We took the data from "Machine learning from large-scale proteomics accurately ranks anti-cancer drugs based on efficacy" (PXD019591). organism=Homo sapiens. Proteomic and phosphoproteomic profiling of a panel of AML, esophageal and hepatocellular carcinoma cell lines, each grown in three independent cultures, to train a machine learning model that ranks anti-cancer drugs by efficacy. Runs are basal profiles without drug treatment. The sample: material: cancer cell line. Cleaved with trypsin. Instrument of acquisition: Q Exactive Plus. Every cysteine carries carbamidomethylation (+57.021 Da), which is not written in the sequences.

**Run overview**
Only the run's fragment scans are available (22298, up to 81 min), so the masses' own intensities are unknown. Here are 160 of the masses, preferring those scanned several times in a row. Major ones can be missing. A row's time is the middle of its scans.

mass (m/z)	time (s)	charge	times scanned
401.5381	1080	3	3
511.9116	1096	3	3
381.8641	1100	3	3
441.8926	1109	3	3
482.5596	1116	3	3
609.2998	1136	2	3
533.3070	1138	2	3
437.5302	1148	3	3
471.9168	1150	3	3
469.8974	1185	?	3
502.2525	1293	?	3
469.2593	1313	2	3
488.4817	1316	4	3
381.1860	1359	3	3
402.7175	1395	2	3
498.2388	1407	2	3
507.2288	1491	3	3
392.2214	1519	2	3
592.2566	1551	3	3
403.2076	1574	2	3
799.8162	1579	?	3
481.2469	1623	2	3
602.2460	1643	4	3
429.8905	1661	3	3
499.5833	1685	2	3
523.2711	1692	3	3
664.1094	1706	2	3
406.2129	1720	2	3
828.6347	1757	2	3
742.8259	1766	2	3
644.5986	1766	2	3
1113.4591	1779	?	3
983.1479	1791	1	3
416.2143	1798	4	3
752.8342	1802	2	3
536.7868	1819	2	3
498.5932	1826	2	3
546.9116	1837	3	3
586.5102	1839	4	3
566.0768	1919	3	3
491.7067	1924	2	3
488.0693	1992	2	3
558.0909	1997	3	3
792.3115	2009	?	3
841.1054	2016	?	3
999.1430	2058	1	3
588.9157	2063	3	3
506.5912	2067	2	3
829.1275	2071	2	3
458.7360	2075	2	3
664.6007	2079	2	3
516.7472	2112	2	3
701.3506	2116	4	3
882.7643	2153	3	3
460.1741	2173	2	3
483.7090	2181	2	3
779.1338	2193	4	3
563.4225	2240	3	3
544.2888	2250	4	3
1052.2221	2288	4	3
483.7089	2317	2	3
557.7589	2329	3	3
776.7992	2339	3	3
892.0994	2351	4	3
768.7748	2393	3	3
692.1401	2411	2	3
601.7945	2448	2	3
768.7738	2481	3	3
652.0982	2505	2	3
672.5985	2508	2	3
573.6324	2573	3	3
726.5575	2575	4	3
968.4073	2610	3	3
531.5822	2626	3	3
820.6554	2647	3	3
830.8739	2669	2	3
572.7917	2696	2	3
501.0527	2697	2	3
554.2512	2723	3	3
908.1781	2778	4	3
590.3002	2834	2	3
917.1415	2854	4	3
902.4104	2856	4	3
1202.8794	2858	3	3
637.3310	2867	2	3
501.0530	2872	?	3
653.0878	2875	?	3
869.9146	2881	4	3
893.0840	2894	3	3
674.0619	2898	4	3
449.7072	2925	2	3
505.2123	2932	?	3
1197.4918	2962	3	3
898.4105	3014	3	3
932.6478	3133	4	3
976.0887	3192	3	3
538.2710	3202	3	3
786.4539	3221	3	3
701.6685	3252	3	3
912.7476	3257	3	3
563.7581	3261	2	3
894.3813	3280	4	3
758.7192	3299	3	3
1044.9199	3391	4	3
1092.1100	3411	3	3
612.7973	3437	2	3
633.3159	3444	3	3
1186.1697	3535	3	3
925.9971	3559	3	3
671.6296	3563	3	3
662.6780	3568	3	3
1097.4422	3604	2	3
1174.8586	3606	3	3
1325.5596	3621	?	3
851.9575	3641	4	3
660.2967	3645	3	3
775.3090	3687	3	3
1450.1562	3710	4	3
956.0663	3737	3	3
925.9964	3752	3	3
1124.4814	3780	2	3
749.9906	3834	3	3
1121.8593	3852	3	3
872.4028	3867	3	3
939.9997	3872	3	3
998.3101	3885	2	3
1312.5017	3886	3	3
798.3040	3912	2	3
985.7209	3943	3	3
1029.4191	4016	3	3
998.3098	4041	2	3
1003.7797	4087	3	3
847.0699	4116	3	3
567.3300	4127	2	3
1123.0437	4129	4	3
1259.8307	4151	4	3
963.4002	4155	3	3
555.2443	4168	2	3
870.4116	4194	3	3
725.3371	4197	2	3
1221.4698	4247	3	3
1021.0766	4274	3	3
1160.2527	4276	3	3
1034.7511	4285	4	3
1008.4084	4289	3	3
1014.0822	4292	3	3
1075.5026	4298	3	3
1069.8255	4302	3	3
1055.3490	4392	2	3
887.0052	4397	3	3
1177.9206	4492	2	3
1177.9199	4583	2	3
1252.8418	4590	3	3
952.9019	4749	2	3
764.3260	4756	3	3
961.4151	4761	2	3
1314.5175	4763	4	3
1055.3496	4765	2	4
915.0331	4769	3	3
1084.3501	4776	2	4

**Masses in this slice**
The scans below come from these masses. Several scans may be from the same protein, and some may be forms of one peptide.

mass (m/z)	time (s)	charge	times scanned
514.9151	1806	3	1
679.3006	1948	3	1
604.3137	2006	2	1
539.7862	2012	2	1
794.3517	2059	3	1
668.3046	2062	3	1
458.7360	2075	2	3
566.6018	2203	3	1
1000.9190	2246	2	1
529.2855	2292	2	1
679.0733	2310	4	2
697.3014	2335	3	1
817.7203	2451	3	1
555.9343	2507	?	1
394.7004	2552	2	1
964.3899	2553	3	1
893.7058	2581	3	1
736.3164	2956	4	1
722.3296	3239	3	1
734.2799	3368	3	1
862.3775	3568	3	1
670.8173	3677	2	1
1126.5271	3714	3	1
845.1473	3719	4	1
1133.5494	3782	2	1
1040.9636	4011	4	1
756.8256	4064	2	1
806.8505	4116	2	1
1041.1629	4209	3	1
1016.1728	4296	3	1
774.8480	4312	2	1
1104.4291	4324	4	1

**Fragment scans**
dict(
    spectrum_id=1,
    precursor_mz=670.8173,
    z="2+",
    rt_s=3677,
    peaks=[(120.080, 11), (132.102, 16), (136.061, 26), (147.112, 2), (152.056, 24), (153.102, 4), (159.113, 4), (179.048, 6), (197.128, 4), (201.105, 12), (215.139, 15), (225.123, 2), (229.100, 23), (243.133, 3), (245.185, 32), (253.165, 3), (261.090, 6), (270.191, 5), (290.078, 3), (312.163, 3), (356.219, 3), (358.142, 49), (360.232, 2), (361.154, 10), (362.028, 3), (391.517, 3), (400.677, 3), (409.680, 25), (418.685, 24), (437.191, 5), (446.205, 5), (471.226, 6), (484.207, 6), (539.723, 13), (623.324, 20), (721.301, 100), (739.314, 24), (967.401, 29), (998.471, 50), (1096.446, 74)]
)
Call: LRS[Phospho]GSASPMELL - 55%; LRSGS[Phospho]ASPMELL - 25%; LRSGSAS[Phospho]PMELL - 15%
The doubt is over which residue is modified.
Peak assignments (best match): {"132.102": "y1", "201.105": "int(PM-CO)", "215.139": "int(EL-CO)", "225.123": "int(EL-H2O)", "229.100": "int(PM)", "243.133": "int(EL)", "245.185": "y2", "253.165": "b2-NH3", "261.090": "int(ME)", "270.191": "b2", "356.219": "y3-H2O", "358.142": "int(PME)", "361.154": "b7-H2O²⁺", "409.680": "b8-H2O²⁺", "418.685": "b8²⁺", "437.191": "b3", "471.226": "int(PMEL)", "484.207": "b9²⁺", "539.723": "b10-H2O²⁺", "721.301": "b7-H2O", "739.314": "b7", "967.401": "b9", "998.471": "b10-H3PO4", "1096.446": "b10"}

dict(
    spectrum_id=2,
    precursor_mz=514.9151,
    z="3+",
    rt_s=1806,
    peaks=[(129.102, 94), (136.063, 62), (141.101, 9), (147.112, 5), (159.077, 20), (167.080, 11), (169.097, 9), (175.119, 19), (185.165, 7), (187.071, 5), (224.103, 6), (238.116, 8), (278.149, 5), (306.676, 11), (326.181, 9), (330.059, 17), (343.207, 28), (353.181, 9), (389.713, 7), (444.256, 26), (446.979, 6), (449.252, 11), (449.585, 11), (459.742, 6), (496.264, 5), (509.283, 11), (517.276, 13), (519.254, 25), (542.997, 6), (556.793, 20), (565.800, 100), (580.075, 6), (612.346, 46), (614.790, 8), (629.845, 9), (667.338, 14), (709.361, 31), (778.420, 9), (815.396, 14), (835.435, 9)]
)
Call: DAKPPTGPS[Phospho]PATPAR - 99%
Peak assignments: {"141.101": "int(PA-CO)", "159.077": "a2", "169.097": "int(PA)", "175.119": "y1", "187.071": "b2", "306.676": "y6²⁺", "326.181": "y3-NH3", "343.207": "y3", "353.181": "int(PPTG)", "389.713": "y8-H3PO4²⁺", "444.256": "y4", "517.276": "y11-H3PO4²⁺", "565.800": "y12-H3PO4²⁺", "612.346": "y6", "614.790": "y12²⁺", "629.845": "y13-H3PO4²⁺", "667.338": "b7", "778.420": "y8-H3PO4", "835.435": "y9-H3PO4"}

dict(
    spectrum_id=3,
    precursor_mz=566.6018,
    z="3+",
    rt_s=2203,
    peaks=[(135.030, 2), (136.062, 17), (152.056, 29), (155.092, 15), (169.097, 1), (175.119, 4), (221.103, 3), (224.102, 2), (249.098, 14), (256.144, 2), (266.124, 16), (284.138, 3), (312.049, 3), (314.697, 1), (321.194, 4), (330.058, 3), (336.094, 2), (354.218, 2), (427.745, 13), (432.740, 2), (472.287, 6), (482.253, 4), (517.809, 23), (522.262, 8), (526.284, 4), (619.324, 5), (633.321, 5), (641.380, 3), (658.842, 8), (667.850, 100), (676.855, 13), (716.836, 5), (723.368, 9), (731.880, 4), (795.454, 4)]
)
Call: HQPWQS[Phospho]PERPLSR - 99%
Peak assignments: {"175.119": "y1", "249.098": "b2-NH3", "256.144": "int(PW-CO)", "266.124": "b2", "284.138": "int(PW)", "314.697": "y5²⁺", "427.745": "y7²⁺", "472.287": "y4", "526.284": "y9-H3PO4²⁺", "619.324": "y10-H3PO4²⁺", "667.850": "y11-H3PO4²⁺", "716.836": "y11²⁺", "731.880": "y12-H3PO4²⁺"}

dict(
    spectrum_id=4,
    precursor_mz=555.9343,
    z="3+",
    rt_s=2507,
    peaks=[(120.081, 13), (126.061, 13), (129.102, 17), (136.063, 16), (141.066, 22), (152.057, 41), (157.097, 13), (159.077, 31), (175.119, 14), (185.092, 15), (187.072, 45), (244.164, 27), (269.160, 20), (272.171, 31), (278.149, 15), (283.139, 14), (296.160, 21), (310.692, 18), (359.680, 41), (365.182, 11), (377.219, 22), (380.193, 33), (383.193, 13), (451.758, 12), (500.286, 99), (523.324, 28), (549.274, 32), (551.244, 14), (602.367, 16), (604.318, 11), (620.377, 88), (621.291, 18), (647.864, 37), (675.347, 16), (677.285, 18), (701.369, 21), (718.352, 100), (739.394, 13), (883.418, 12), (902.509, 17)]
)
Call: GESPPTPPGQPPIS[Phospho]PK - 99%
Peak assignments: {"129.102": "y1-H2O", "157.097": "y3-H3PO4²⁺", "159.077": "a2", "185.092": "int(SP)", "187.072": "b2", "244.164": "y2", "278.149": "int(PPT-H2O)", "283.139": "int(PGQ)", "296.160": "int(PPT)", "310.692": "y6-H3PO4²⁺", "359.680": "y6²⁺", "380.193": "int(PPGQ)", "383.193": "int(SPPT)", "451.758": "y9-H3PO4²⁺", "500.286": "y10-H3PO4²⁺", "523.324": "y5-H3PO4", "549.274": "y10²⁺", "551.244": "b6-H2O", "620.377": "y6-H3PO4", "621.291": "y5", "647.864": "y13-H3PO4²⁺", "718.352": "y6", "902.509": "y9-H3PO4"}

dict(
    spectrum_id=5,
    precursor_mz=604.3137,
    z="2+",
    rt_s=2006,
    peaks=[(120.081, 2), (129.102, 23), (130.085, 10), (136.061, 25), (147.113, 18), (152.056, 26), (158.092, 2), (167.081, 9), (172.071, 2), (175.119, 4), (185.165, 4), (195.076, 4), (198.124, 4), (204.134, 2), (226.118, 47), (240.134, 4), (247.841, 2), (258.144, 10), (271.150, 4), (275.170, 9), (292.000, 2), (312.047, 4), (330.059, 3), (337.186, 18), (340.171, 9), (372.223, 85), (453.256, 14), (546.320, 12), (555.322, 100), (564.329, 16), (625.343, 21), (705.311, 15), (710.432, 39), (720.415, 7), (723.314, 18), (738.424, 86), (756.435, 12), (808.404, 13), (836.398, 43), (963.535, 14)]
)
Call: RNS[Phospho]LTALPQK - 98%
Peak assignments: {"129.102": "y1-H2O", "130.085": "y1-NH3", "147.113": "y1", "198.124": "int(PQ-CO)", "226.118": "int(PQ)", "258.144": "y2-NH3", "271.150": "b2", "275.170": "y2", "340.171": "b3-H3PO4", "372.223": "y3", "453.256": "b4-H3PO4", "555.322": "precursor-H3PO4²⁺", "625.343": "b6-H3PO4", "705.311": "b6-H2O", "723.314": "b6", "738.424": "b7-H3PO4", "808.404": "a7", "836.398": "b7", "963.535": "b9-H3PO4"}

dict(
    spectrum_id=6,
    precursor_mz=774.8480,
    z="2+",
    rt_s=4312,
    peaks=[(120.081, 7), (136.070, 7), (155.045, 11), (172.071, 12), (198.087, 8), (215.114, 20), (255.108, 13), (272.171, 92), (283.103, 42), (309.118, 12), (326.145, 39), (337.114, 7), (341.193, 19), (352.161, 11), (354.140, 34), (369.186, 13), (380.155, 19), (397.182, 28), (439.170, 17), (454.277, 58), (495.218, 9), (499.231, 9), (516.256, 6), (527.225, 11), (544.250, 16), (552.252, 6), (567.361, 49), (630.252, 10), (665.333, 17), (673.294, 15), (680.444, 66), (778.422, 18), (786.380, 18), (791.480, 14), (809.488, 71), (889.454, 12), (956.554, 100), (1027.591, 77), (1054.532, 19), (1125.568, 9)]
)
Call: AS[Phospho]GQAFELILS[Phospho]PR - 99%
Peak assignments: {"120.081": "imm. F", "198.087": "b3-H3PO4", "272.171": "y2", "326.145": "b4-H3PO4", "341.193": "y3-H3PO4", "397.182": "b5-H3PO4", "439.170": "y3", "454.277": "y4-H3PO4", "544.250": "b6-H3PO4", "552.252": "y4", "567.361": "y5-H3PO4", "665.333": "y5", "673.294": "b7-H3PO4", "680.444": "y6-H3PO4", "778.422": "y6", "786.380": "b8-H3PO4", "809.488": "y7-H3PO4", "889.454": "y7-H2O", "956.554": "y8-H3PO4", "1027.591": "y9-H3PO4", "1054.532": "y8", "1125.568": "y9"}

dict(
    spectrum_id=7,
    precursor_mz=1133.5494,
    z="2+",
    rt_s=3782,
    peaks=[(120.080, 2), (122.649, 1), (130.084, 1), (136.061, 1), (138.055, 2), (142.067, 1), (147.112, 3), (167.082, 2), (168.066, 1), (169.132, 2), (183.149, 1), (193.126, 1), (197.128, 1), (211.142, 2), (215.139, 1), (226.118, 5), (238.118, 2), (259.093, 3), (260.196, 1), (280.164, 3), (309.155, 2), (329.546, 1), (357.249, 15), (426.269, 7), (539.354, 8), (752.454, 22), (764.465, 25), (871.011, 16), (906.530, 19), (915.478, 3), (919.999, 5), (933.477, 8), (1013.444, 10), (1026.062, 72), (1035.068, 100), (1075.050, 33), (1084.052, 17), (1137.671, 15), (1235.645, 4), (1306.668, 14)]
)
Call: EEAPAS[Phospho]PLRPLYPQIS[Phospho]PLK - 99%
Peak assignments: {"130.084": "y1-NH3", "147.112": "y1", "259.093": "b2", "260.196": "y2", "357.249": "y3", "426.269": "y4-H3PO4", "539.354": "y5-H3PO4", "752.454": "y13-H3PO4²⁺", "764.465": "y7-H3PO4", "919.999": "y16-H3PO4²⁺", "933.477": "b9-H3PO4", "1013.444": "b9-H2O", "1137.671": "y10-H3PO4", "1235.645": "y10", "1306.668": "b12-H3PO4"}

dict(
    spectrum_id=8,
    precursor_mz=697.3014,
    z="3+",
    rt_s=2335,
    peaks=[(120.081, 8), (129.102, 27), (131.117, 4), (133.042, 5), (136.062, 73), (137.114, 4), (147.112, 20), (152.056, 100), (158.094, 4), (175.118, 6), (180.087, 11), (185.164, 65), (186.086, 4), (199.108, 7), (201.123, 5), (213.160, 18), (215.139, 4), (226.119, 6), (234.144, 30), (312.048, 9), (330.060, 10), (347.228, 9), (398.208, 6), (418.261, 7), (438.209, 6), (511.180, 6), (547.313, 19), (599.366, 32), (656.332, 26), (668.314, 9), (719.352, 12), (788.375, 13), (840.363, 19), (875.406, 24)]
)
Call: VLSSHTGFCQSS[Phospho]GDEALSK - 80%; VLSSHTGFCQS[Phospho]SGDEALSK - 15%
The doubt is over which residue is modified.
Peak assignments (best match): {"120.081": "imm. F", "129.102": "y1-H2O", "133.042": "imm. C(cam)", "147.112": "y1", "185.164": "a2", "201.123": "y4-NH3²⁺", "213.160": "b2", "234.144": "y2", "347.228": "y3", "418.261": "y4", "438.209": "y9-H3PO4²⁺", "547.313": "y5", "719.352": "y7", "788.375": "y8-H3PO4", "875.406": "y9-H3PO4"}

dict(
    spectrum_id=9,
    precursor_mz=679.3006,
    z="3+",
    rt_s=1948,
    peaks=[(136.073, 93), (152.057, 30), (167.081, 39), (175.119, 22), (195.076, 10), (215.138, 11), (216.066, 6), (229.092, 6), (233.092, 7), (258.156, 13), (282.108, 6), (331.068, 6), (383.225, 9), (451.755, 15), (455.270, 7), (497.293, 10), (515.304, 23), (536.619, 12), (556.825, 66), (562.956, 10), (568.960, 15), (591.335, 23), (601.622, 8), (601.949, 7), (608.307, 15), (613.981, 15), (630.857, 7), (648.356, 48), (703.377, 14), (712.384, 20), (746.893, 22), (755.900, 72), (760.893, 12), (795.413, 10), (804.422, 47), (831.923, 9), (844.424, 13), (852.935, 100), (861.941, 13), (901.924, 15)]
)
Call: YS[Phospho]PSQNS[Phospho]PIHHIPSRR - 95%
Peak assignments: {"136.073": "imm. Y", "175.119": "y1", "233.092": "b2-H3PO4", "258.156": "y4²⁺", "331.068": "b2", "383.225": "y6²⁺", "451.755": "y7²⁺", "497.293": "y4-H2O", "515.304": "y4", "556.825": "y9²⁺", "591.335": "y10-H3PO4²⁺", "648.356": "y11-H3PO4²⁺", "712.384": "y12-H3PO4²⁺", "755.900": "y13-H3PO4²⁺", "804.422": "y14-H3PO4²⁺"}

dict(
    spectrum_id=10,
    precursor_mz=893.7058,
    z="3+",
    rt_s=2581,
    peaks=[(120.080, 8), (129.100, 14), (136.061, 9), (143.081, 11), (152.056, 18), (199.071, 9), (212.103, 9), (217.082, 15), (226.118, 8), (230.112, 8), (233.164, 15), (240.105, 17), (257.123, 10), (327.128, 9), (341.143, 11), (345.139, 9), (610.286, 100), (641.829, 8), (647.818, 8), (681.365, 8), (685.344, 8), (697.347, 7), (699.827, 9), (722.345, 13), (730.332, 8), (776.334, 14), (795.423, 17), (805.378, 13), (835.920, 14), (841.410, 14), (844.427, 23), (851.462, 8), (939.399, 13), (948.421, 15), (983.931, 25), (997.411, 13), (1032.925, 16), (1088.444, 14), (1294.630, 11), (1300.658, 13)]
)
Call: AASEQQADTSGGDS[Phospho]PKDESKPPFSY - 55%; AASEQQADTS[Phospho]GGDSPKDESKPPFSY - 20%; AASEQQADT[Phospho]SGGDSPKDESKPPFSY - 15%
The doubt is over which residue is modified.
Peak assignments (best match): {"120.080": "imm. F", "143.081": "b2", "199.071": "int(SE-H2O)", "212.103": "b3-H2O", "217.082": "int(SE)", "230.112": "b3", "257.123": "int(QQ)", "327.128": "int(SEQ-H2O)", "341.143": "b4-H2O", "345.139": "int(SEQ)", "610.286": "y5", "647.818": "y11²⁺", "948.421": "y18-H3PO4²⁺", "983.931": "y19-H3PO4²⁺", "997.411": "y18²⁺", "1032.925": "y19²⁺", "1088.444": "y20-NH3²⁺", "1294.630": "y11"}

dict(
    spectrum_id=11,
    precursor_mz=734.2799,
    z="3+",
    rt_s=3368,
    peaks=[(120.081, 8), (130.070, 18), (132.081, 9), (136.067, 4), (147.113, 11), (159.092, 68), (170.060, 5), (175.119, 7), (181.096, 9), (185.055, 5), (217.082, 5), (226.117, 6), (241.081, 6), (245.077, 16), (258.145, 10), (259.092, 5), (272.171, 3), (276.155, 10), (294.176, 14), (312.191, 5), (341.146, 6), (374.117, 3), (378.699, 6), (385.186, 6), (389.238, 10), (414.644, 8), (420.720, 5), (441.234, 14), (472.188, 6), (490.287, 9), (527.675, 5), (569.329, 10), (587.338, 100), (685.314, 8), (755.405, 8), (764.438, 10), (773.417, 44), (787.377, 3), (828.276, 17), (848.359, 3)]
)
Call: MPQDGS[Phospho]DDEDEEWPTLEK - 90%
Peak assignments: {"130.070": "y2-NH3²⁺", "147.113": "y1", "159.092": "imm. W", "217.082": "int(DE-CO)", "226.117": "int(PQ)", "241.081": "int(EE-H2O)", "245.077": "int(DE)", "258.145": "y2-H2O", "259.092": "int(EE)", "276.155": "y2", "294.176": "y5²⁺", "312.191": "int(PTL)", "341.146": "int(PQD)", "374.117": "int(EDE)", "378.699": "y6-NH3²⁺", "385.186": "int(WPT)", "389.238": "y3", "441.234": "int(PTLE)", "472.188": "b4", "490.287": "y4", "569.329": "y5-H2O", "587.338": "y5", "755.405": "y6-H2O", "773.417": "y6", "828.276": "b8-H3PO4"}

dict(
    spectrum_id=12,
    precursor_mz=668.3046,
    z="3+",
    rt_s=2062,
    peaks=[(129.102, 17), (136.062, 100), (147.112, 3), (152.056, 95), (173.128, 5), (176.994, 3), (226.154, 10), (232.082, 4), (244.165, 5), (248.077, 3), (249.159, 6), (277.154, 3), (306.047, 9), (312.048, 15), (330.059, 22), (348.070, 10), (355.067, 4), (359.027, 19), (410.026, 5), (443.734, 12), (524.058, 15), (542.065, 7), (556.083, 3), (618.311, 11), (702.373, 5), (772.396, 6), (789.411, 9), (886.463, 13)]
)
Call: KY[Phospho]SEVDDSLPSGGEKPSK - 25%; KYSEVDDS[Phospho]LPSGGEKPSK - 20%; KYS[Phospho]EVDDSLPSGGEKPSK - 15%; something unlisted - 40%
The doubt is over which residue is modified.
Peak assignments (best match): {"129.102": "y1-H2O", "147.112": "y1", "443.734": "y9²⁺", "702.373": "y7", "789.411": "y8", "886.463": "y9"}

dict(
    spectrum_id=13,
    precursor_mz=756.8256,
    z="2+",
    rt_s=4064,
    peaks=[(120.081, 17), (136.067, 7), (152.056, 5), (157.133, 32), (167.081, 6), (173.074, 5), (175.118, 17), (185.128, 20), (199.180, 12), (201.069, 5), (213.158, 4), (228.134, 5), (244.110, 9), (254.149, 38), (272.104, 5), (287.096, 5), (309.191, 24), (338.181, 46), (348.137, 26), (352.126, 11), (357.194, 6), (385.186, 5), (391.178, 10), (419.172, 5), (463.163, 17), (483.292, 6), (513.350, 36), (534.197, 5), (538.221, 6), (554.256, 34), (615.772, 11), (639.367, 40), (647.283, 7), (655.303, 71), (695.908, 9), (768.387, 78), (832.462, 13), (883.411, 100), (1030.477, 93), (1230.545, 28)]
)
Call: IAS[Phospho]MFDLTSEYR - 99%
Peak assignments: {"120.081": "imm. F", "157.133": "a2", "175.118": "y1", "185.128": "b2", "254.149": "b3-H3PO4", "338.181": "y2", "352.126": "b3", "385.186": "b4-H3PO4", "554.256": "y4", "615.772": "y10-H3PO4²⁺", "647.283": "b6-H3PO4", "655.303": "y5", "768.387": "y6", "883.411": "y7", "1030.477": "y8", "1230.545": "y10-H3PO4"}

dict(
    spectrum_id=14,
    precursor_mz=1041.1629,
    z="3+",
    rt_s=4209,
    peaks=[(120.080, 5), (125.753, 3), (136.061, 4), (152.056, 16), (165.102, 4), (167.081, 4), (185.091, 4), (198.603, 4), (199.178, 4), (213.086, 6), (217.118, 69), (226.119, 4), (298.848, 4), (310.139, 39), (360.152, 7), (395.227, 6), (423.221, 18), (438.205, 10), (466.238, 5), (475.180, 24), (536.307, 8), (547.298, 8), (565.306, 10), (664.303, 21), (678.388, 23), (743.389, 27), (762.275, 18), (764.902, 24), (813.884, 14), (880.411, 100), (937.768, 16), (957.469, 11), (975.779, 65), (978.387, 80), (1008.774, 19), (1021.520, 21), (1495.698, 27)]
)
Call: INHTVILDDPFDDPPDLLIPDRS[Phospho]PEPT - 90%
Peak assignments: {"120.080": "imm. F", "185.091": "int(DP-CO)", "213.086": "int(DP)", "217.118": "y2", "310.139": "int(DPP)", "360.152": "int(DPF)", "423.221": "int(PPDL)", "466.238": "b4", "475.180": "int(DDPF)", "536.307": "int(PPDLL)", "547.298": "b5-H2O", "565.306": "b5", "678.388": "b6", "762.275": "int(PDRS[Phospho]PE)", "764.902": "y14-H3PO4²⁺", "813.884": "y14²⁺", "880.411": "y8-H3PO4", "978.387": "y8", "1021.520": "b9", "1495.698": "b13"}

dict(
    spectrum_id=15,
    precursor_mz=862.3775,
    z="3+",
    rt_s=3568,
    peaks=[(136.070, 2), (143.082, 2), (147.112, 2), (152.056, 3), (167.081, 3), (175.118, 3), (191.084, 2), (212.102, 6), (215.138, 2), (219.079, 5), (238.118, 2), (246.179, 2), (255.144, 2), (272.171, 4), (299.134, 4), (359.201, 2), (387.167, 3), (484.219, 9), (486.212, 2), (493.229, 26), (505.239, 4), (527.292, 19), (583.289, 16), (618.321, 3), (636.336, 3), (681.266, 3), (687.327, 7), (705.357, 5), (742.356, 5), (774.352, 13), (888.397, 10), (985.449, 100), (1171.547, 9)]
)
Call: SMVS[Phospho]PVPS[Phospho]PTGTISVPNSCPASPR - 75%; SMVS[Phospho]PVPSPTGT[Phospho]ISVPNSCPASPR - 10%; SMVS[Phospho]PVPSPT[Phospho]GTISVPNSCPASPR - 10%
The doubt is over which residue is modified.
Peak assignments (best match): {"175.118": "y1", "191.084": "a2", "212.102": "int(PN)", "215.138": "int(TI)", "219.079": "b2", "255.144": "y2-NH3", "272.171": "y2", "299.134": "int(PNS)", "359.201": "y3", "387.167": "b4-H3PO4", "484.219": "b5-H3PO4", "493.229": "y9²⁺", "527.292": "y5", "583.289": "b6-H3PO4", "681.266": "b6", "687.327": "y6", "774.352": "y7", "888.397": "y8", "985.449": "y9", "1171.547": "y11"}

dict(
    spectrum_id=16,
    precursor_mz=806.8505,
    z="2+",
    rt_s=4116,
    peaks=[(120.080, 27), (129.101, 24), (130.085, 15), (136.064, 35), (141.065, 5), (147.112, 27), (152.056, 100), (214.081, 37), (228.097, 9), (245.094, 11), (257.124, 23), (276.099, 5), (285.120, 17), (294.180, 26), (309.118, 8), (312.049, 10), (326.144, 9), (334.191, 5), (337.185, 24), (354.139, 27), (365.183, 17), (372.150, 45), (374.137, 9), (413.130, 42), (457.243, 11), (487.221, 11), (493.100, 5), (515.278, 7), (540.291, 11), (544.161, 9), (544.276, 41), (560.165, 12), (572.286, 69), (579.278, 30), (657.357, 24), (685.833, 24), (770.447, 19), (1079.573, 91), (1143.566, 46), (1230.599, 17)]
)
Call: SGS[Phospho]ASPM[Oxidation]ELLSYFK - 90%; SGSAS[Phospho]PM[Oxidation]ELLSYFK - 5%
The doubt is over which residue is modified.
Peak assignments (best match): {"120.080": "imm. F", "129.101": "y1-H2O", "130.085": "y1-NH3", "147.112": "y1", "214.081": "b3-H3PO4", "245.094": "int(PM[Oxidation])", "285.120": "b4-H3PO4", "294.180": "y2", "372.150": "b5-H3PO4", "374.137": "int(PM[Oxidation]E)", "457.243": "y3", "487.221": "int(PM[Oxidation]EL)", "540.291": "y9-CH4SO²⁺", "544.276": "y4", "572.286": "y9²⁺", "657.357": "y5", "685.833": "y12-H3PO4²⁺", "770.447": "y6", "1079.573": "y9-CH4SO", "1143.566": "y9", "1230.599": "y10"}

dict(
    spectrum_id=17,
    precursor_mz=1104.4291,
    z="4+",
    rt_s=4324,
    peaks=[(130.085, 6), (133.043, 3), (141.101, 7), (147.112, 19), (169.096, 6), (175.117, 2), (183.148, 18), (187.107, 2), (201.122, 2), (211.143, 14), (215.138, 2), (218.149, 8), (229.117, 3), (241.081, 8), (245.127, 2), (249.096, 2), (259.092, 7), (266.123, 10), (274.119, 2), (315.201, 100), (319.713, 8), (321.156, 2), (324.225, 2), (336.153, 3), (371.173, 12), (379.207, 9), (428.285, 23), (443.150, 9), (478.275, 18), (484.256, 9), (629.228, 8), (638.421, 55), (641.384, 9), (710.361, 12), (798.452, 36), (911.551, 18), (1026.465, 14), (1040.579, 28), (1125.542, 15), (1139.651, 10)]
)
Call: HQIVTMSNDVS[Phospho]EEES[Phospho]EEEEEDS[Phospho]DEEEVELCPILPAK - 65%; something unlisted - 35%
Peak assignments: {"130.085": "y1-NH3", "133.043": "imm. C(cam)", "141.101": "int(PA-CO)", "147.112": "y1", "169.096": "int(PA)", "183.148": "int(PI-CO)", "201.122": "y2-NH3", "211.143": "int(PI)", "218.149": "y2", "229.117": "int(EV)", "241.081": "int(EE-H2O)", "249.096": "b2-NH3", "259.092": "int(EE)", "266.123": "b2", "274.119": "int(LC)", "315.201": "y3", "319.713": "y6²⁺", "324.225": "int(PIL)", "371.173": "int(LCP)", "379.207": "b3", "428.285": "y4", "478.275": "b4", "484.256": "int(LCPI)", "638.421": "y6", "710.361": "b6", "798.452": "y7", "1026.465": "b9", "1040.579": "y9", "1125.542": "b10", "1139.651": "y10"}

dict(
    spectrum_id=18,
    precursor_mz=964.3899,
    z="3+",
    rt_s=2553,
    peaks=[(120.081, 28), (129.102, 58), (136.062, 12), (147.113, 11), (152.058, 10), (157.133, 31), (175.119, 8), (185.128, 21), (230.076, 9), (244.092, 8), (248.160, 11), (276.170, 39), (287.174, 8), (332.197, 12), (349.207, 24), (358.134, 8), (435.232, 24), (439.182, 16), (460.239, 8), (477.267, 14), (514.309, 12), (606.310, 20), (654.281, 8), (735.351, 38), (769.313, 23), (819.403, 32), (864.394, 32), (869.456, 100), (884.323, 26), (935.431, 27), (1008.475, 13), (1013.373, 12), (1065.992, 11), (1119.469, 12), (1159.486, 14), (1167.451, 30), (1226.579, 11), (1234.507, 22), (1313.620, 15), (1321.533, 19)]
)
Call: ALFKPPEDSQDDESDS[Phospho]DAEEEQTTK - 90%; ALFKPPEDSQDDES[Phospho]DSDAEEEQTTK - 5%
The doubt is over which residue is modified.
Peak assignments (best match): {"120.081": "imm. F", "129.102": "y1-H2O", "147.113": "y1", "157.133": "a2", "185.128": "b2", "244.092": "int(QD)", "248.160": "y2", "276.170": "int(FK)", "332.197": "b3", "349.207": "y3", "439.182": "int(PPED)", "460.239": "y4-NH3", "477.267": "y4", "606.310": "y5", "735.351": "y6", "864.394": "y7", "935.431": "y8", "1119.469": "y10-H3PO4", "1167.451": "y21-H3PO4²⁺", "1234.507": "y11-H3PO4", "1321.533": "y12-H3PO4"}

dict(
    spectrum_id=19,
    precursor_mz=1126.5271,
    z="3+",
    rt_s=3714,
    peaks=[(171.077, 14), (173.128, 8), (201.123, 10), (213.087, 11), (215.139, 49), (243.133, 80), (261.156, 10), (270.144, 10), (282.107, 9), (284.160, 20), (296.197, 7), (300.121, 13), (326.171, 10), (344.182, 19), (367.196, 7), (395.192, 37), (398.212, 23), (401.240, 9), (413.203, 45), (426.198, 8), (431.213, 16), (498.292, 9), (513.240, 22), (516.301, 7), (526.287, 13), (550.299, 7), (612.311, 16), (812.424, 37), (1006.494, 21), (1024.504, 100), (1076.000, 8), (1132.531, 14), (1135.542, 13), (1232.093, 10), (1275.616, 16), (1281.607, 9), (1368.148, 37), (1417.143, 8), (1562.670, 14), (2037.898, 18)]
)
Call: IETSIGQSTVIIDLTEDS[Phospho]NEQPDSLVDHNK - 60%; IETSIGQSTVIIDLT[Phospho]EDSNEQPDSLVDHNK - 25%
The doubt is over which residue is modified.
Peak assignments (best match): {"173.128": "int(SI-CO)", "201.123": "int(SI)", "213.087": "int(PD)", "215.139": "a2", "243.133": "b2", "261.156": "y2", "282.107": "int(PDS-H2O)", "300.121": "int(PDS)", "326.171": "b3-H2O", "344.182": "b3", "398.212": "y3", "401.240": "int(STVI)", "413.203": "b4-H2O", "431.213": "b4", "513.240": "y4", "526.287": "b5-H2O", "612.311": "y5", "812.424": "y7", "1006.494": "y9-H2O", "1024.504": "y9", "1076.000": "y19-H3PO4²⁺", "1132.531": "y20-H3PO4²⁺", "1135.542": "y10-NH3", "1281.607": "y11", "2037.898": "y18-H3PO4"}

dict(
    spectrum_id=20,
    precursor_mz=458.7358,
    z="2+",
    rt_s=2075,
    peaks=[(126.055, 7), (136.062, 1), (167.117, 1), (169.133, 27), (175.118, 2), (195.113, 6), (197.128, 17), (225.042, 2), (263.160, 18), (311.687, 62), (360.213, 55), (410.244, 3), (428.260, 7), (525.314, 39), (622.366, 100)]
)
Call: T[Phospho]LPPPGVR - 99%
Peak assignments: {"167.117": "int(PP-CO)", "175.118": "y1", "195.113": "int(PP)", "197.128": "b2-H3PO4", "263.160": "y5²⁺", "311.687": "y6²⁺", "428.260": "y4", "525.314": "y5", "622.366": "y6"}

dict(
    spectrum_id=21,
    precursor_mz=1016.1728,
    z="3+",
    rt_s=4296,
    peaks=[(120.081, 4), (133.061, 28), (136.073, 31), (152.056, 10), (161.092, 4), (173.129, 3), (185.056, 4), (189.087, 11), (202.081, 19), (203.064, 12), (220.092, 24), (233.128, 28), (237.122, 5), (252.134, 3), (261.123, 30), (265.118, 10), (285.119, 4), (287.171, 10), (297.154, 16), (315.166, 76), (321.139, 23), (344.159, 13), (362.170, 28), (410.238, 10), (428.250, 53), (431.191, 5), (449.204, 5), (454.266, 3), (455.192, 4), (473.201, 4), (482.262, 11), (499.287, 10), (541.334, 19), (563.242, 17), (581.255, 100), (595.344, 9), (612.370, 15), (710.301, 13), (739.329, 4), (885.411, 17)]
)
Call: NSLLIAPMPTASTAQILGNNESIEPYTSN - 90%
Peak assignments: {"133.061": "y1", "161.092": "int(ST-CO)", "185.056": "b2-NH3", "189.087": "int(ST)", "202.081": "b2", "203.064": "y2-NH3", "220.092": "y2", "233.128": "int(PY-CO)", "237.122": "int(YT-CO)", "261.123": "int(PY)", "265.118": "int(YT)", "287.171": "a3", "297.154": "b3-H2O", "315.166": "b3", "321.139": "y3", "344.159": "int(PYT-H2O)", "362.170": "int(PYT)", "410.238": "b4-H2O", "428.250": "b4", "449.204": "int(PYTS)", "541.334": "b5", "563.242": "y5-H2O", "581.255": "y5", "595.344": "b6-NH3", "612.370": "b6", "710.301": "y6"}

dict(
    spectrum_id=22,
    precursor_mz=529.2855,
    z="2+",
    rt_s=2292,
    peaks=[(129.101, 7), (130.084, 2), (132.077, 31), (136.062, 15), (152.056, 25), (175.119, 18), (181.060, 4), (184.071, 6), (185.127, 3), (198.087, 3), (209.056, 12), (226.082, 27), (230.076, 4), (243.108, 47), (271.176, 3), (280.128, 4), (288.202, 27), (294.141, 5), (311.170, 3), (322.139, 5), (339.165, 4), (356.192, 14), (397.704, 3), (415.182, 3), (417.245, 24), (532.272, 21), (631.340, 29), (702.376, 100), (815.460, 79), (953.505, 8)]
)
Call: NQIAVDEIR - 99%
Peak assignments: {"175.119": "y1", "185.127": "int(IA)", "226.082": "b2-NH3", "243.108": "b2", "271.176": "y2-NH3", "288.202": "y2", "339.165": "b3-NH3", "356.192": "b3", "415.182": "int(AVDE)", "417.245": "y3", "532.272": "y4", "631.340": "y5", "702.376": "y6", "815.460": "y7"}

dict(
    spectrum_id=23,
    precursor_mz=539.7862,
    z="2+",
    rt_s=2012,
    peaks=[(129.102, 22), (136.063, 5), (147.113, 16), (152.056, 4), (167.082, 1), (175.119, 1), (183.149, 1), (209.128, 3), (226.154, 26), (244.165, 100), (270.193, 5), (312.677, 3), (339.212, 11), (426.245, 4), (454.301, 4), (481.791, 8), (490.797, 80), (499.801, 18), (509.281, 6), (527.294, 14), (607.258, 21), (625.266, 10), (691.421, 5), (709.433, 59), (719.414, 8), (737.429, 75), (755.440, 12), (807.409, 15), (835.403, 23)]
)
Call: RLS[Phospho]STPLPK - 70%; RLSS[Phospho]TPLPK - 20%; RLSST[Phospho]PLPK - 10%
The doubt is over which residue is modified.
Peak assignments (best match): {"129.102": "y1-H2O", "147.113": "y1", "226.154": "y2-H2O", "244.165": "y2", "270.193": "b2", "312.677": "b6-H3PO4²⁺", "339.212": "b3-H3PO4", "426.245": "b4-H3PO4", "454.301": "y4", "490.797": "precursor-H3PO4²⁺", "527.294": "b5-H3PO4", "607.258": "b5-H2O", "625.266": "b5", "737.429": "b7-H3PO4", "807.409": "a7", "835.403": "b7"}

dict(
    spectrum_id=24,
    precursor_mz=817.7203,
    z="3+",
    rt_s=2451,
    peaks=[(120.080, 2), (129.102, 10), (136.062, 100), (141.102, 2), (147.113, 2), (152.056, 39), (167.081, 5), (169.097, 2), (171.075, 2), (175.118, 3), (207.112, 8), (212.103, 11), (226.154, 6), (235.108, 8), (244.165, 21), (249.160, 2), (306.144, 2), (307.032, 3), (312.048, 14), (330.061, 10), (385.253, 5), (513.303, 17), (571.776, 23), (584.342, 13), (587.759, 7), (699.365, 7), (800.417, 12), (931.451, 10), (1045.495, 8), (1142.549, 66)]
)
Call: VSKS[Phospho]PSPASTSTVPNMTDAPTAPK - 30%; VSKSPS[Phospho]PASTSTVPNMTDAPTAPK - 25%; VS[Phospho]KSPSPASTSTVPNMTDAPTAPK - 15%; VSKSPSPASTS[Phospho]TVPNMTDAPTAPK - 5%; something unlisted - 25%
The doubt is over which residue is modified.
Peak assignments (best match): {"129.102": "y1-H2O", "147.113": "y1", "169.097": "b2-H2O", "212.103": "int(PN)", "226.154": "y2-H2O", "244.165": "y2", "513.303": "y5", "571.776": "y11²⁺", "584.342": "y6", "699.365": "y7", "800.417": "y8", "931.451": "y9", "1045.495": "y10", "1142.549": "y11"}

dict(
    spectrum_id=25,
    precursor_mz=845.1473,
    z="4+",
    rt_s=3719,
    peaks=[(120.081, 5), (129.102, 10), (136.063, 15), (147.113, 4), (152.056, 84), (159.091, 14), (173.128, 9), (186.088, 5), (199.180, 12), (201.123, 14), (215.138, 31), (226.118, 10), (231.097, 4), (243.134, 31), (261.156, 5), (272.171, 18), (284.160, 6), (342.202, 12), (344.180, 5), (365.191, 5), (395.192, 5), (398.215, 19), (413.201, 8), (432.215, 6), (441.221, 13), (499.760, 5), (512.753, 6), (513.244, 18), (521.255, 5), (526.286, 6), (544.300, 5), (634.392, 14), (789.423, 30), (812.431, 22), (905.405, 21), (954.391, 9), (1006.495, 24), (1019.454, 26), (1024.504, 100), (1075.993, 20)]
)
Call: IETSIGQSTVIIDLTEDS[Phospho]NEQPDSLVDHNK - 50%; IETSIGQSTVIIDLT[Phospho]EDSNEQPDSLVDHNK - 40%
The doubt is over which residue is modified.
Peak assignments (best match): {"129.102": "y1-H2O", "147.113": "y1", "173.128": "int(SI-CO)", "186.088": "int(GQ)", "201.123": "int(SI)", "215.138": "a2", "226.118": "int(QP)", "231.097": "int(ET)", "243.134": "b2", "261.156": "y2", "342.202": "int(IID)", "344.180": "b3", "398.215": "y3", "413.201": "b4-H2O", "512.753": "y9²⁺", "513.244": "y4", "526.286": "b5-H2O", "544.300": "b5", "812.431": "y7", "905.405": "y16-H3PO4²⁺", "954.391": "y16²⁺", "1006.495": "y9-H2O", "1019.454": "y18-H3PO4²⁺", "1024.504": "y9", "1075.993": "y19-H3PO4²⁺"}

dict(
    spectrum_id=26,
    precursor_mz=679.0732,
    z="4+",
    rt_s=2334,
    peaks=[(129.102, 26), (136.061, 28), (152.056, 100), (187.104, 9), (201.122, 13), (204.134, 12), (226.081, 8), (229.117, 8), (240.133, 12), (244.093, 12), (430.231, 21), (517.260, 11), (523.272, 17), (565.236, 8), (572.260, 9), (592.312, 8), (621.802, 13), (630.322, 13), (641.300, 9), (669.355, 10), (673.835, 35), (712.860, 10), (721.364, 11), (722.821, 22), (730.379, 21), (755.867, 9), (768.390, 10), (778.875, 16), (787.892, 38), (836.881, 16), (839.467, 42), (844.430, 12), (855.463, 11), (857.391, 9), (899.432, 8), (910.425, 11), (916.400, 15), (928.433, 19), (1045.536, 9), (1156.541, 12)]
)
Call: EKGPTTGEGALDLSDVHS[Phospho]PPKSPEGK - 90%
Peak assignments: {"129.102": "y1-H2O", "187.104": "y2-NH3", "201.122": "int(LS)", "204.134": "y2", "226.081": "int(GEG-H2O)", "229.117": "int(LD)", "240.133": "b2-H2O", "244.093": "int(GEG)", "430.231": "y4", "517.260": "y5", "523.272": "y10-H3PO4²⁺", "572.260": "y10²⁺", "621.802": "y11²⁺", "630.322": "y12-H3PO4²⁺", "673.835": "y13-H3PO4²⁺", "722.821": "y13²⁺", "730.379": "y14-H3PO4²⁺", "787.892": "y15-H3PO4²⁺", "836.881": "y15²⁺", "839.467": "y8", "844.430": "y16-H3PO4²⁺", "857.391": "b9", "910.425": "b10-H2O", "928.433": "b10", "1045.536": "y10-H3PO4", "1156.541": "b12"}

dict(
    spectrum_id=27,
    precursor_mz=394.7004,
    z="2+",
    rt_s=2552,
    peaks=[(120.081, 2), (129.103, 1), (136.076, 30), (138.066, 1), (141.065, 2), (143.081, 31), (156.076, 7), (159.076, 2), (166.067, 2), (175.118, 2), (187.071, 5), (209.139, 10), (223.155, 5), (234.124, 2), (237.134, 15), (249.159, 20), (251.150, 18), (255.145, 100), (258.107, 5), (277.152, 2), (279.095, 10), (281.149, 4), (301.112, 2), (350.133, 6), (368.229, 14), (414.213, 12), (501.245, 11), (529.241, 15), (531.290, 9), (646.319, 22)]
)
Call: AADYLHV - 95%
Peak assignments: {"136.076": "imm. Y", "143.081": "b2", "159.076": "int(AD-CO)", "187.071": "int(AD)", "223.155": "int(LH-CO)", "237.134": "y2-H2O", "249.159": "int(YL-CO)", "251.150": "int(LH)", "255.145": "y2", "258.107": "b3", "277.152": "int(YL)", "279.095": "int(DY)", "350.133": "int(ADY)", "368.229": "y3", "414.213": "int(YLH)", "529.241": "int(DYLH)", "531.290": "y4", "646.319": "y5"}

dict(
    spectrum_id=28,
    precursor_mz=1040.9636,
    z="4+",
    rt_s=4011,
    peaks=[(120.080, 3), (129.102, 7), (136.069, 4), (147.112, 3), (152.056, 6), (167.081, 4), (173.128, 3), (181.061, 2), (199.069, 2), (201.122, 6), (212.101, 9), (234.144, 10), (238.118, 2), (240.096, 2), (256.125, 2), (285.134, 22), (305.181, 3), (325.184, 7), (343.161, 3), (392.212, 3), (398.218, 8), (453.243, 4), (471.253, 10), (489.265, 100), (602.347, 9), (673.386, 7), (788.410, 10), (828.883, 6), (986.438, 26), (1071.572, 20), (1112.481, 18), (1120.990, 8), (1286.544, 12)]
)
Call: FHINWEDNTEKLEDAESS[Phospho]NPNLQSLLS[Phospho]TDALPSASK - 25%; FHINWEDNTEKLEDAES[Phospho]SNPNLQSLLS[Phospho]TDALPSASK - 20%; FHINWEDNTEKLEDAESSNPNLQS[Phospho]LLS[Phospho]TDALPSASK - 20%; FHINWEDNTEKLEDAESS[Phospho]NPNLQSLLST[Phospho]DALPSASK - 5%; something unlisted - 30%
The doubt is over which residue is modified.
Peak assignments (best match): {"120.080": "imm. F", "129.102": "y1-H2O", "147.112": "y1", "173.128": "int(SL-CO)", "201.122": "int(SL)", "212.101": "int(NP)", "234.144": "y2", "285.134": "b2", "305.181": "y3", "325.184": "int(PNL)", "343.161": "int(PSAS)", "392.212": "y4", "398.218": "b3", "453.243": "int(PNLQ)", "471.253": "y5-H2O", "489.265": "y5", "602.347": "y6", "673.386": "y7", "788.410": "y8", "828.883": "b13²⁺", "986.438": "b16²⁺", "1071.572": "y11-H3PO4", "1286.544": "b10"}

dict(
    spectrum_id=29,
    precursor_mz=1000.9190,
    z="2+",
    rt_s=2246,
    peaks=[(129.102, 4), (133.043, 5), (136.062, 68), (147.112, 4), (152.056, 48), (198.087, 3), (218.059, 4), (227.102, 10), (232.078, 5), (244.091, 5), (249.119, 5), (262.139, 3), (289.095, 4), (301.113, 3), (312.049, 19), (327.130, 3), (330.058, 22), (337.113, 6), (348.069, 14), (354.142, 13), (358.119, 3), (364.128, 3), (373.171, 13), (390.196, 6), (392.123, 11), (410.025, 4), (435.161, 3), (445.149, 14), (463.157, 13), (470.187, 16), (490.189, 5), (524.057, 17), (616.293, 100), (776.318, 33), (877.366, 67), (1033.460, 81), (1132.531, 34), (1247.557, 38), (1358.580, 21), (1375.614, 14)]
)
Call: SSGCAYQDVGVTCPEQDK - 99%
Peak assignments: {"129.102": "y1-H2O", "133.043": "imm. C(cam)", "147.112": "y1", "218.059": "int(GC)", "227.102": "int(PE)", "244.091": "int(QD)", "262.139": "y2", "289.095": "int(GCA)", "364.128": "a4", "373.171": "y3-NH3", "390.196": "y3", "392.123": "b4", "445.149": "b5-H2O", "463.157": "b5", "470.187": "int(PEQD)", "616.293": "y5", "776.318": "y6", "877.366": "y7", "1033.460": "y9", "1132.531": "y10", "1247.557": "y11", "1358.580": "y12-NH3", "1375.614": "y12"}

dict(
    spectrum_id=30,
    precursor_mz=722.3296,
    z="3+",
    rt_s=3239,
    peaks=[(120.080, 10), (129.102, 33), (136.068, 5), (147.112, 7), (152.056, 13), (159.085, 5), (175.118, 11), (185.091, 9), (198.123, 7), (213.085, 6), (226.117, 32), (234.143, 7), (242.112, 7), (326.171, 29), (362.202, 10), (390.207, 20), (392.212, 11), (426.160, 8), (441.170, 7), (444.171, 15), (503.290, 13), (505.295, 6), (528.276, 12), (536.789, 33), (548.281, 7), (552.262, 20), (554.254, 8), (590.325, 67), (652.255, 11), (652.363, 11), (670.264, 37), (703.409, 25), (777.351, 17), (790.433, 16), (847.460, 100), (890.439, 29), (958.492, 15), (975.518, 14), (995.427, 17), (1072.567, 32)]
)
Call: SDTGT[Phospho]PEPLDPQGSLSLSQR - 50%; S[Phospho]DTGTPEPLDPQGSLSLSQR - 45%; SDT[Phospho]GTPEPLDPQGSLSLSQR - 5%
The doubt is over which residue is modified.
Peak assignments (best match): {"175.118": "y1", "185.091": "int(DP-CO)", "198.123": "int(PQ-CO)", "213.085": "int(DP)", "226.117": "int(PQ)", "326.171": "int(PLD)", "390.207": "y3", "444.171": "b5-H3PO4", "503.290": "y4", "528.276": "y10-NH3²⁺", "536.789": "y10²⁺", "552.262": "int(PEPLD)", "590.325": "y5", "670.264": "b7-H3PO4", "703.409": "y6", "790.433": "y7", "847.460": "y8", "958.492": "y9-NH3", "975.518": "y9", "995.427": "b10-H3PO4", "1072.567": "y10"}

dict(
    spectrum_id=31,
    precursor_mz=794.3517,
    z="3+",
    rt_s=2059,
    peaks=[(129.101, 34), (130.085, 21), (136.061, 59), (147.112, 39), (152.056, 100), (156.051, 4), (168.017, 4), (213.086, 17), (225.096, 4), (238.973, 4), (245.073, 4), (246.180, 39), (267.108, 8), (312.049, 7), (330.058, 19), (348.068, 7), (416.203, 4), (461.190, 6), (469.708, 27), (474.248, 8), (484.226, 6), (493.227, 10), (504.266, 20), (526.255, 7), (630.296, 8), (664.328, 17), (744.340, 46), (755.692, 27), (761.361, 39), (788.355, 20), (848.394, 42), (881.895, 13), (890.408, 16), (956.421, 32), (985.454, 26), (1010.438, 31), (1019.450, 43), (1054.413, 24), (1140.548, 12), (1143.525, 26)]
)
Call: RVMSSS[Phospho]NPDLAGTHSAADEEVK - 55%; RVMSS[Phospho]SNPDLAGTHSAADEEVK - 40%
The doubt is over which residue is modified.
Peak assignments (best match): {"129.101": "y1-H2O", "130.085": "y1-NH3", "147.112": "y1", "213.086": "int(PD)", "225.096": "int(HS)", "246.180": "y2", "461.190": "b8-H2O²⁺", "474.248": "b4", "484.226": "y9-H2O²⁺", "493.227": "y9²⁺", "504.266": "y4", "630.296": "b6-H3PO4", "664.328": "y13²⁺", "744.340": "b7-H3PO4", "761.361": "y7", "788.355": "precursor-H2O³⁺", "848.394": "y8", "881.895": "b17²⁺", "890.408": "b18-H3PO4²⁺", "956.421": "b9-H3PO4", "985.454": "y9", "1019.450": "b20-H3PO4²⁺", "1054.413": "b9", "1140.548": "b11-H3PO4", "1143.525": "y11"}

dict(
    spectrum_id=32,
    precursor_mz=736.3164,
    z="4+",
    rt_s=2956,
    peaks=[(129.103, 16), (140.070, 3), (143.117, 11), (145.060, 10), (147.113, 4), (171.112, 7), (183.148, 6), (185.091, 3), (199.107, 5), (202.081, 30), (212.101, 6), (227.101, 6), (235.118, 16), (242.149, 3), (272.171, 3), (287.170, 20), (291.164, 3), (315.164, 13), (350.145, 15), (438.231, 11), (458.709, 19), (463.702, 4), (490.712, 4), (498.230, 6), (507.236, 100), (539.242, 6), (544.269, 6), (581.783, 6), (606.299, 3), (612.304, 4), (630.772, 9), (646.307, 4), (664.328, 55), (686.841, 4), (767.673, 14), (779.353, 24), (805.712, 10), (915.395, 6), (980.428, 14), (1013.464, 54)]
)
Call: SGGLQTPECLS[Phospho]REGS[Phospho]PIPHDPEFGSK - 65%; SGGLQT[Phospho]PECLSREGS[Phospho]PIPHDPEFGSK - 20%; something unlisted - 15%
The doubt is over which residue is modified.
Peak assignments (best match): {"129.103": "y1-H2O", "143.117": "int(GL-CO)", "145.060": "b2", "147.113": "y1", "171.112": "int(GL)", "199.107": "int(TP)", "202.081": "b3", "227.101": "int(PE)", "235.118": "int(PH)", "242.149": "int(LQ)", "287.170": "a4", "291.164": "y3", "315.164": "b4", "350.145": "int(PHD)", "438.231": "y4", "458.709": "y8²⁺", "498.230": "y9-H2O²⁺", "507.236": "y9²⁺", "544.269": "b6", "612.304": "y11²⁺", "664.328": "y6", "779.353": "y7", "1013.464": "y9"}

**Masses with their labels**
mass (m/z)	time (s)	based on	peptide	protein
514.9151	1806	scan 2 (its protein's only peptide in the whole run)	DAKPPTGPS[Phospho]PATPAR	P2RY2 (rests on one peptide)
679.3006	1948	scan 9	YS[Phospho]PSQNS[Phospho]PIHHIPSRR	BCLAF1
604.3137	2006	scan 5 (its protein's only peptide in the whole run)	RNS[Phospho]LTALPQK	NRROS (rests on one peptide)
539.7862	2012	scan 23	RLS[Phospho]STPLPK (site uncertain)	OFD1
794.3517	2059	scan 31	RVMSSS[Phospho]NPDLAGTHSAADEEVK (site uncertain)	DOCK8
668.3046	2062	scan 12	KY[Phospho]SEVDDSLPSGGEKPSK (only a guess)	CTDSPL2, if the peptide is right
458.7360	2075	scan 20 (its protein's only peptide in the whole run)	T[Phospho]LPPPGVR	DHX29 (rests on one peptide)
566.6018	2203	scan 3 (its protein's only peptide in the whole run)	HQPWQS[Phospho]PERPLSR	ELAC2 (rests on one peptide)
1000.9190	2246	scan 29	SSGCAYQDVGVTCPEQDK	MPO
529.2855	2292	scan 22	NQIAVDEIR	MPO
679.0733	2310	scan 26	EKGPTTGEGALDLSDVHS[Phospho]PPKSPEGK	CEP43
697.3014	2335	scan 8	VLSSHTGFCQSS[Phospho]GDEALSK (site uncertain)	ATRX
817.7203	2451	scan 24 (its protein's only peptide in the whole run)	VSKS[Phospho]PSPASTSTVPNMTDAPTAPK (only a guess)	ICE2, if the peptide is right (rests on one peptide)
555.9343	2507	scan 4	GESPPTPPGQPPIS[Phospho]PK	INPP5D
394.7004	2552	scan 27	AADYLHV	MPO
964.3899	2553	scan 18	ALFKPPEDSQDDESDS[Phospho]DAEEEQTTK (site uncertain)	THOC5
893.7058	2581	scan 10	AASEQQADTSGGDS[Phospho]PKDESKPPFSY (site uncertain)	FOXK1
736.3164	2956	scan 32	SGGLQTPECLS[Phospho]REGS[Phospho]PIPHDPEFGSK (site uncertain)	FOXK1
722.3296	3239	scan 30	SDTGT[Phospho]PEPLDPQGSLSLSQR (site uncertain)	ARHGAP9
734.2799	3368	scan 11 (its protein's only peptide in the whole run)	MPQDGS[Phospho]DDEDEEWPTLEK	BYSL (rests on one peptide)
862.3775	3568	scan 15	SMVS[Phospho]PVPS[Phospho]PTGTISVPNSCPASPR (site uncertain)	FOXK1
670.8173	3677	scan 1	LRS[Phospho]GSASPMELL (site uncertain)	MPO
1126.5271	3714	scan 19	IETSIGQSTVIIDLTEDS[Phospho]NEQPDSLVDHNK (site uncertain)	CHAF1A
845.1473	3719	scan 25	IETSIGQSTVIIDLTEDS[Phospho]NEQPDSLVDHNK (site uncertain)	CHAF1A
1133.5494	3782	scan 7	EEAPAS[Phospho]PLRPLYPQIS[Phospho]PLK	FOXK1
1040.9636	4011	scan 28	FHINWEDNTEKLEDAESS[Phospho]NPNLQSLLS[Phospho]TDALPSASK (only a guess)	ASF1A, if the peptide is right
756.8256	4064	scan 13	IAS[Phospho]MFDLTSEYR	DOCK8
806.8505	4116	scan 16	SGS[Phospho]ASPM[Oxidation]ELLSYFK (site uncertain)	MPO
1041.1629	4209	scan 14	INHTVILDDPFDDPPDLLIPDRS[Phospho]PEPT	PPIL4
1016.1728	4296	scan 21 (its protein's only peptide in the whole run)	NSLLIAPMPTASTAQILGNNESIEPYTSN	RRM1 (rests on one peptide)
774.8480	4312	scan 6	AS[Phospho]GQAFELILS[Phospho]PR	STMN1
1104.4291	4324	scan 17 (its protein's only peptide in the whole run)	HQIVTMSNDVS[Phospho]EEES[Phospho]EEEEEDS[Phospho]DEEEVELCPILPAK (uncertain)	NPM3, if the peptide is right (rests on one peptide)

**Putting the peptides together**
- Scans 1, 16, 22, 27 and 29: 5 peptides of Myeloperoxidase (MPO, P05164). These scans cover residues 88-103, 115-121, 155-172 and 561-569 of its 745 residues.
- Scans 7, 10, 15 and 32: 4 peptides of Forkhead box protein K1 (FOXK1, P85037). These scans cover residues 208-226, 236-259, 286-310 and 431-456 of its 733 residues.
- Scans 13 and 31: 2 peptides of Dedicator of cytokinesis protein 8 (DOCK8, Q8NF50). These scans cover residues 899-920 and 1143-1154 of its 2099 residues.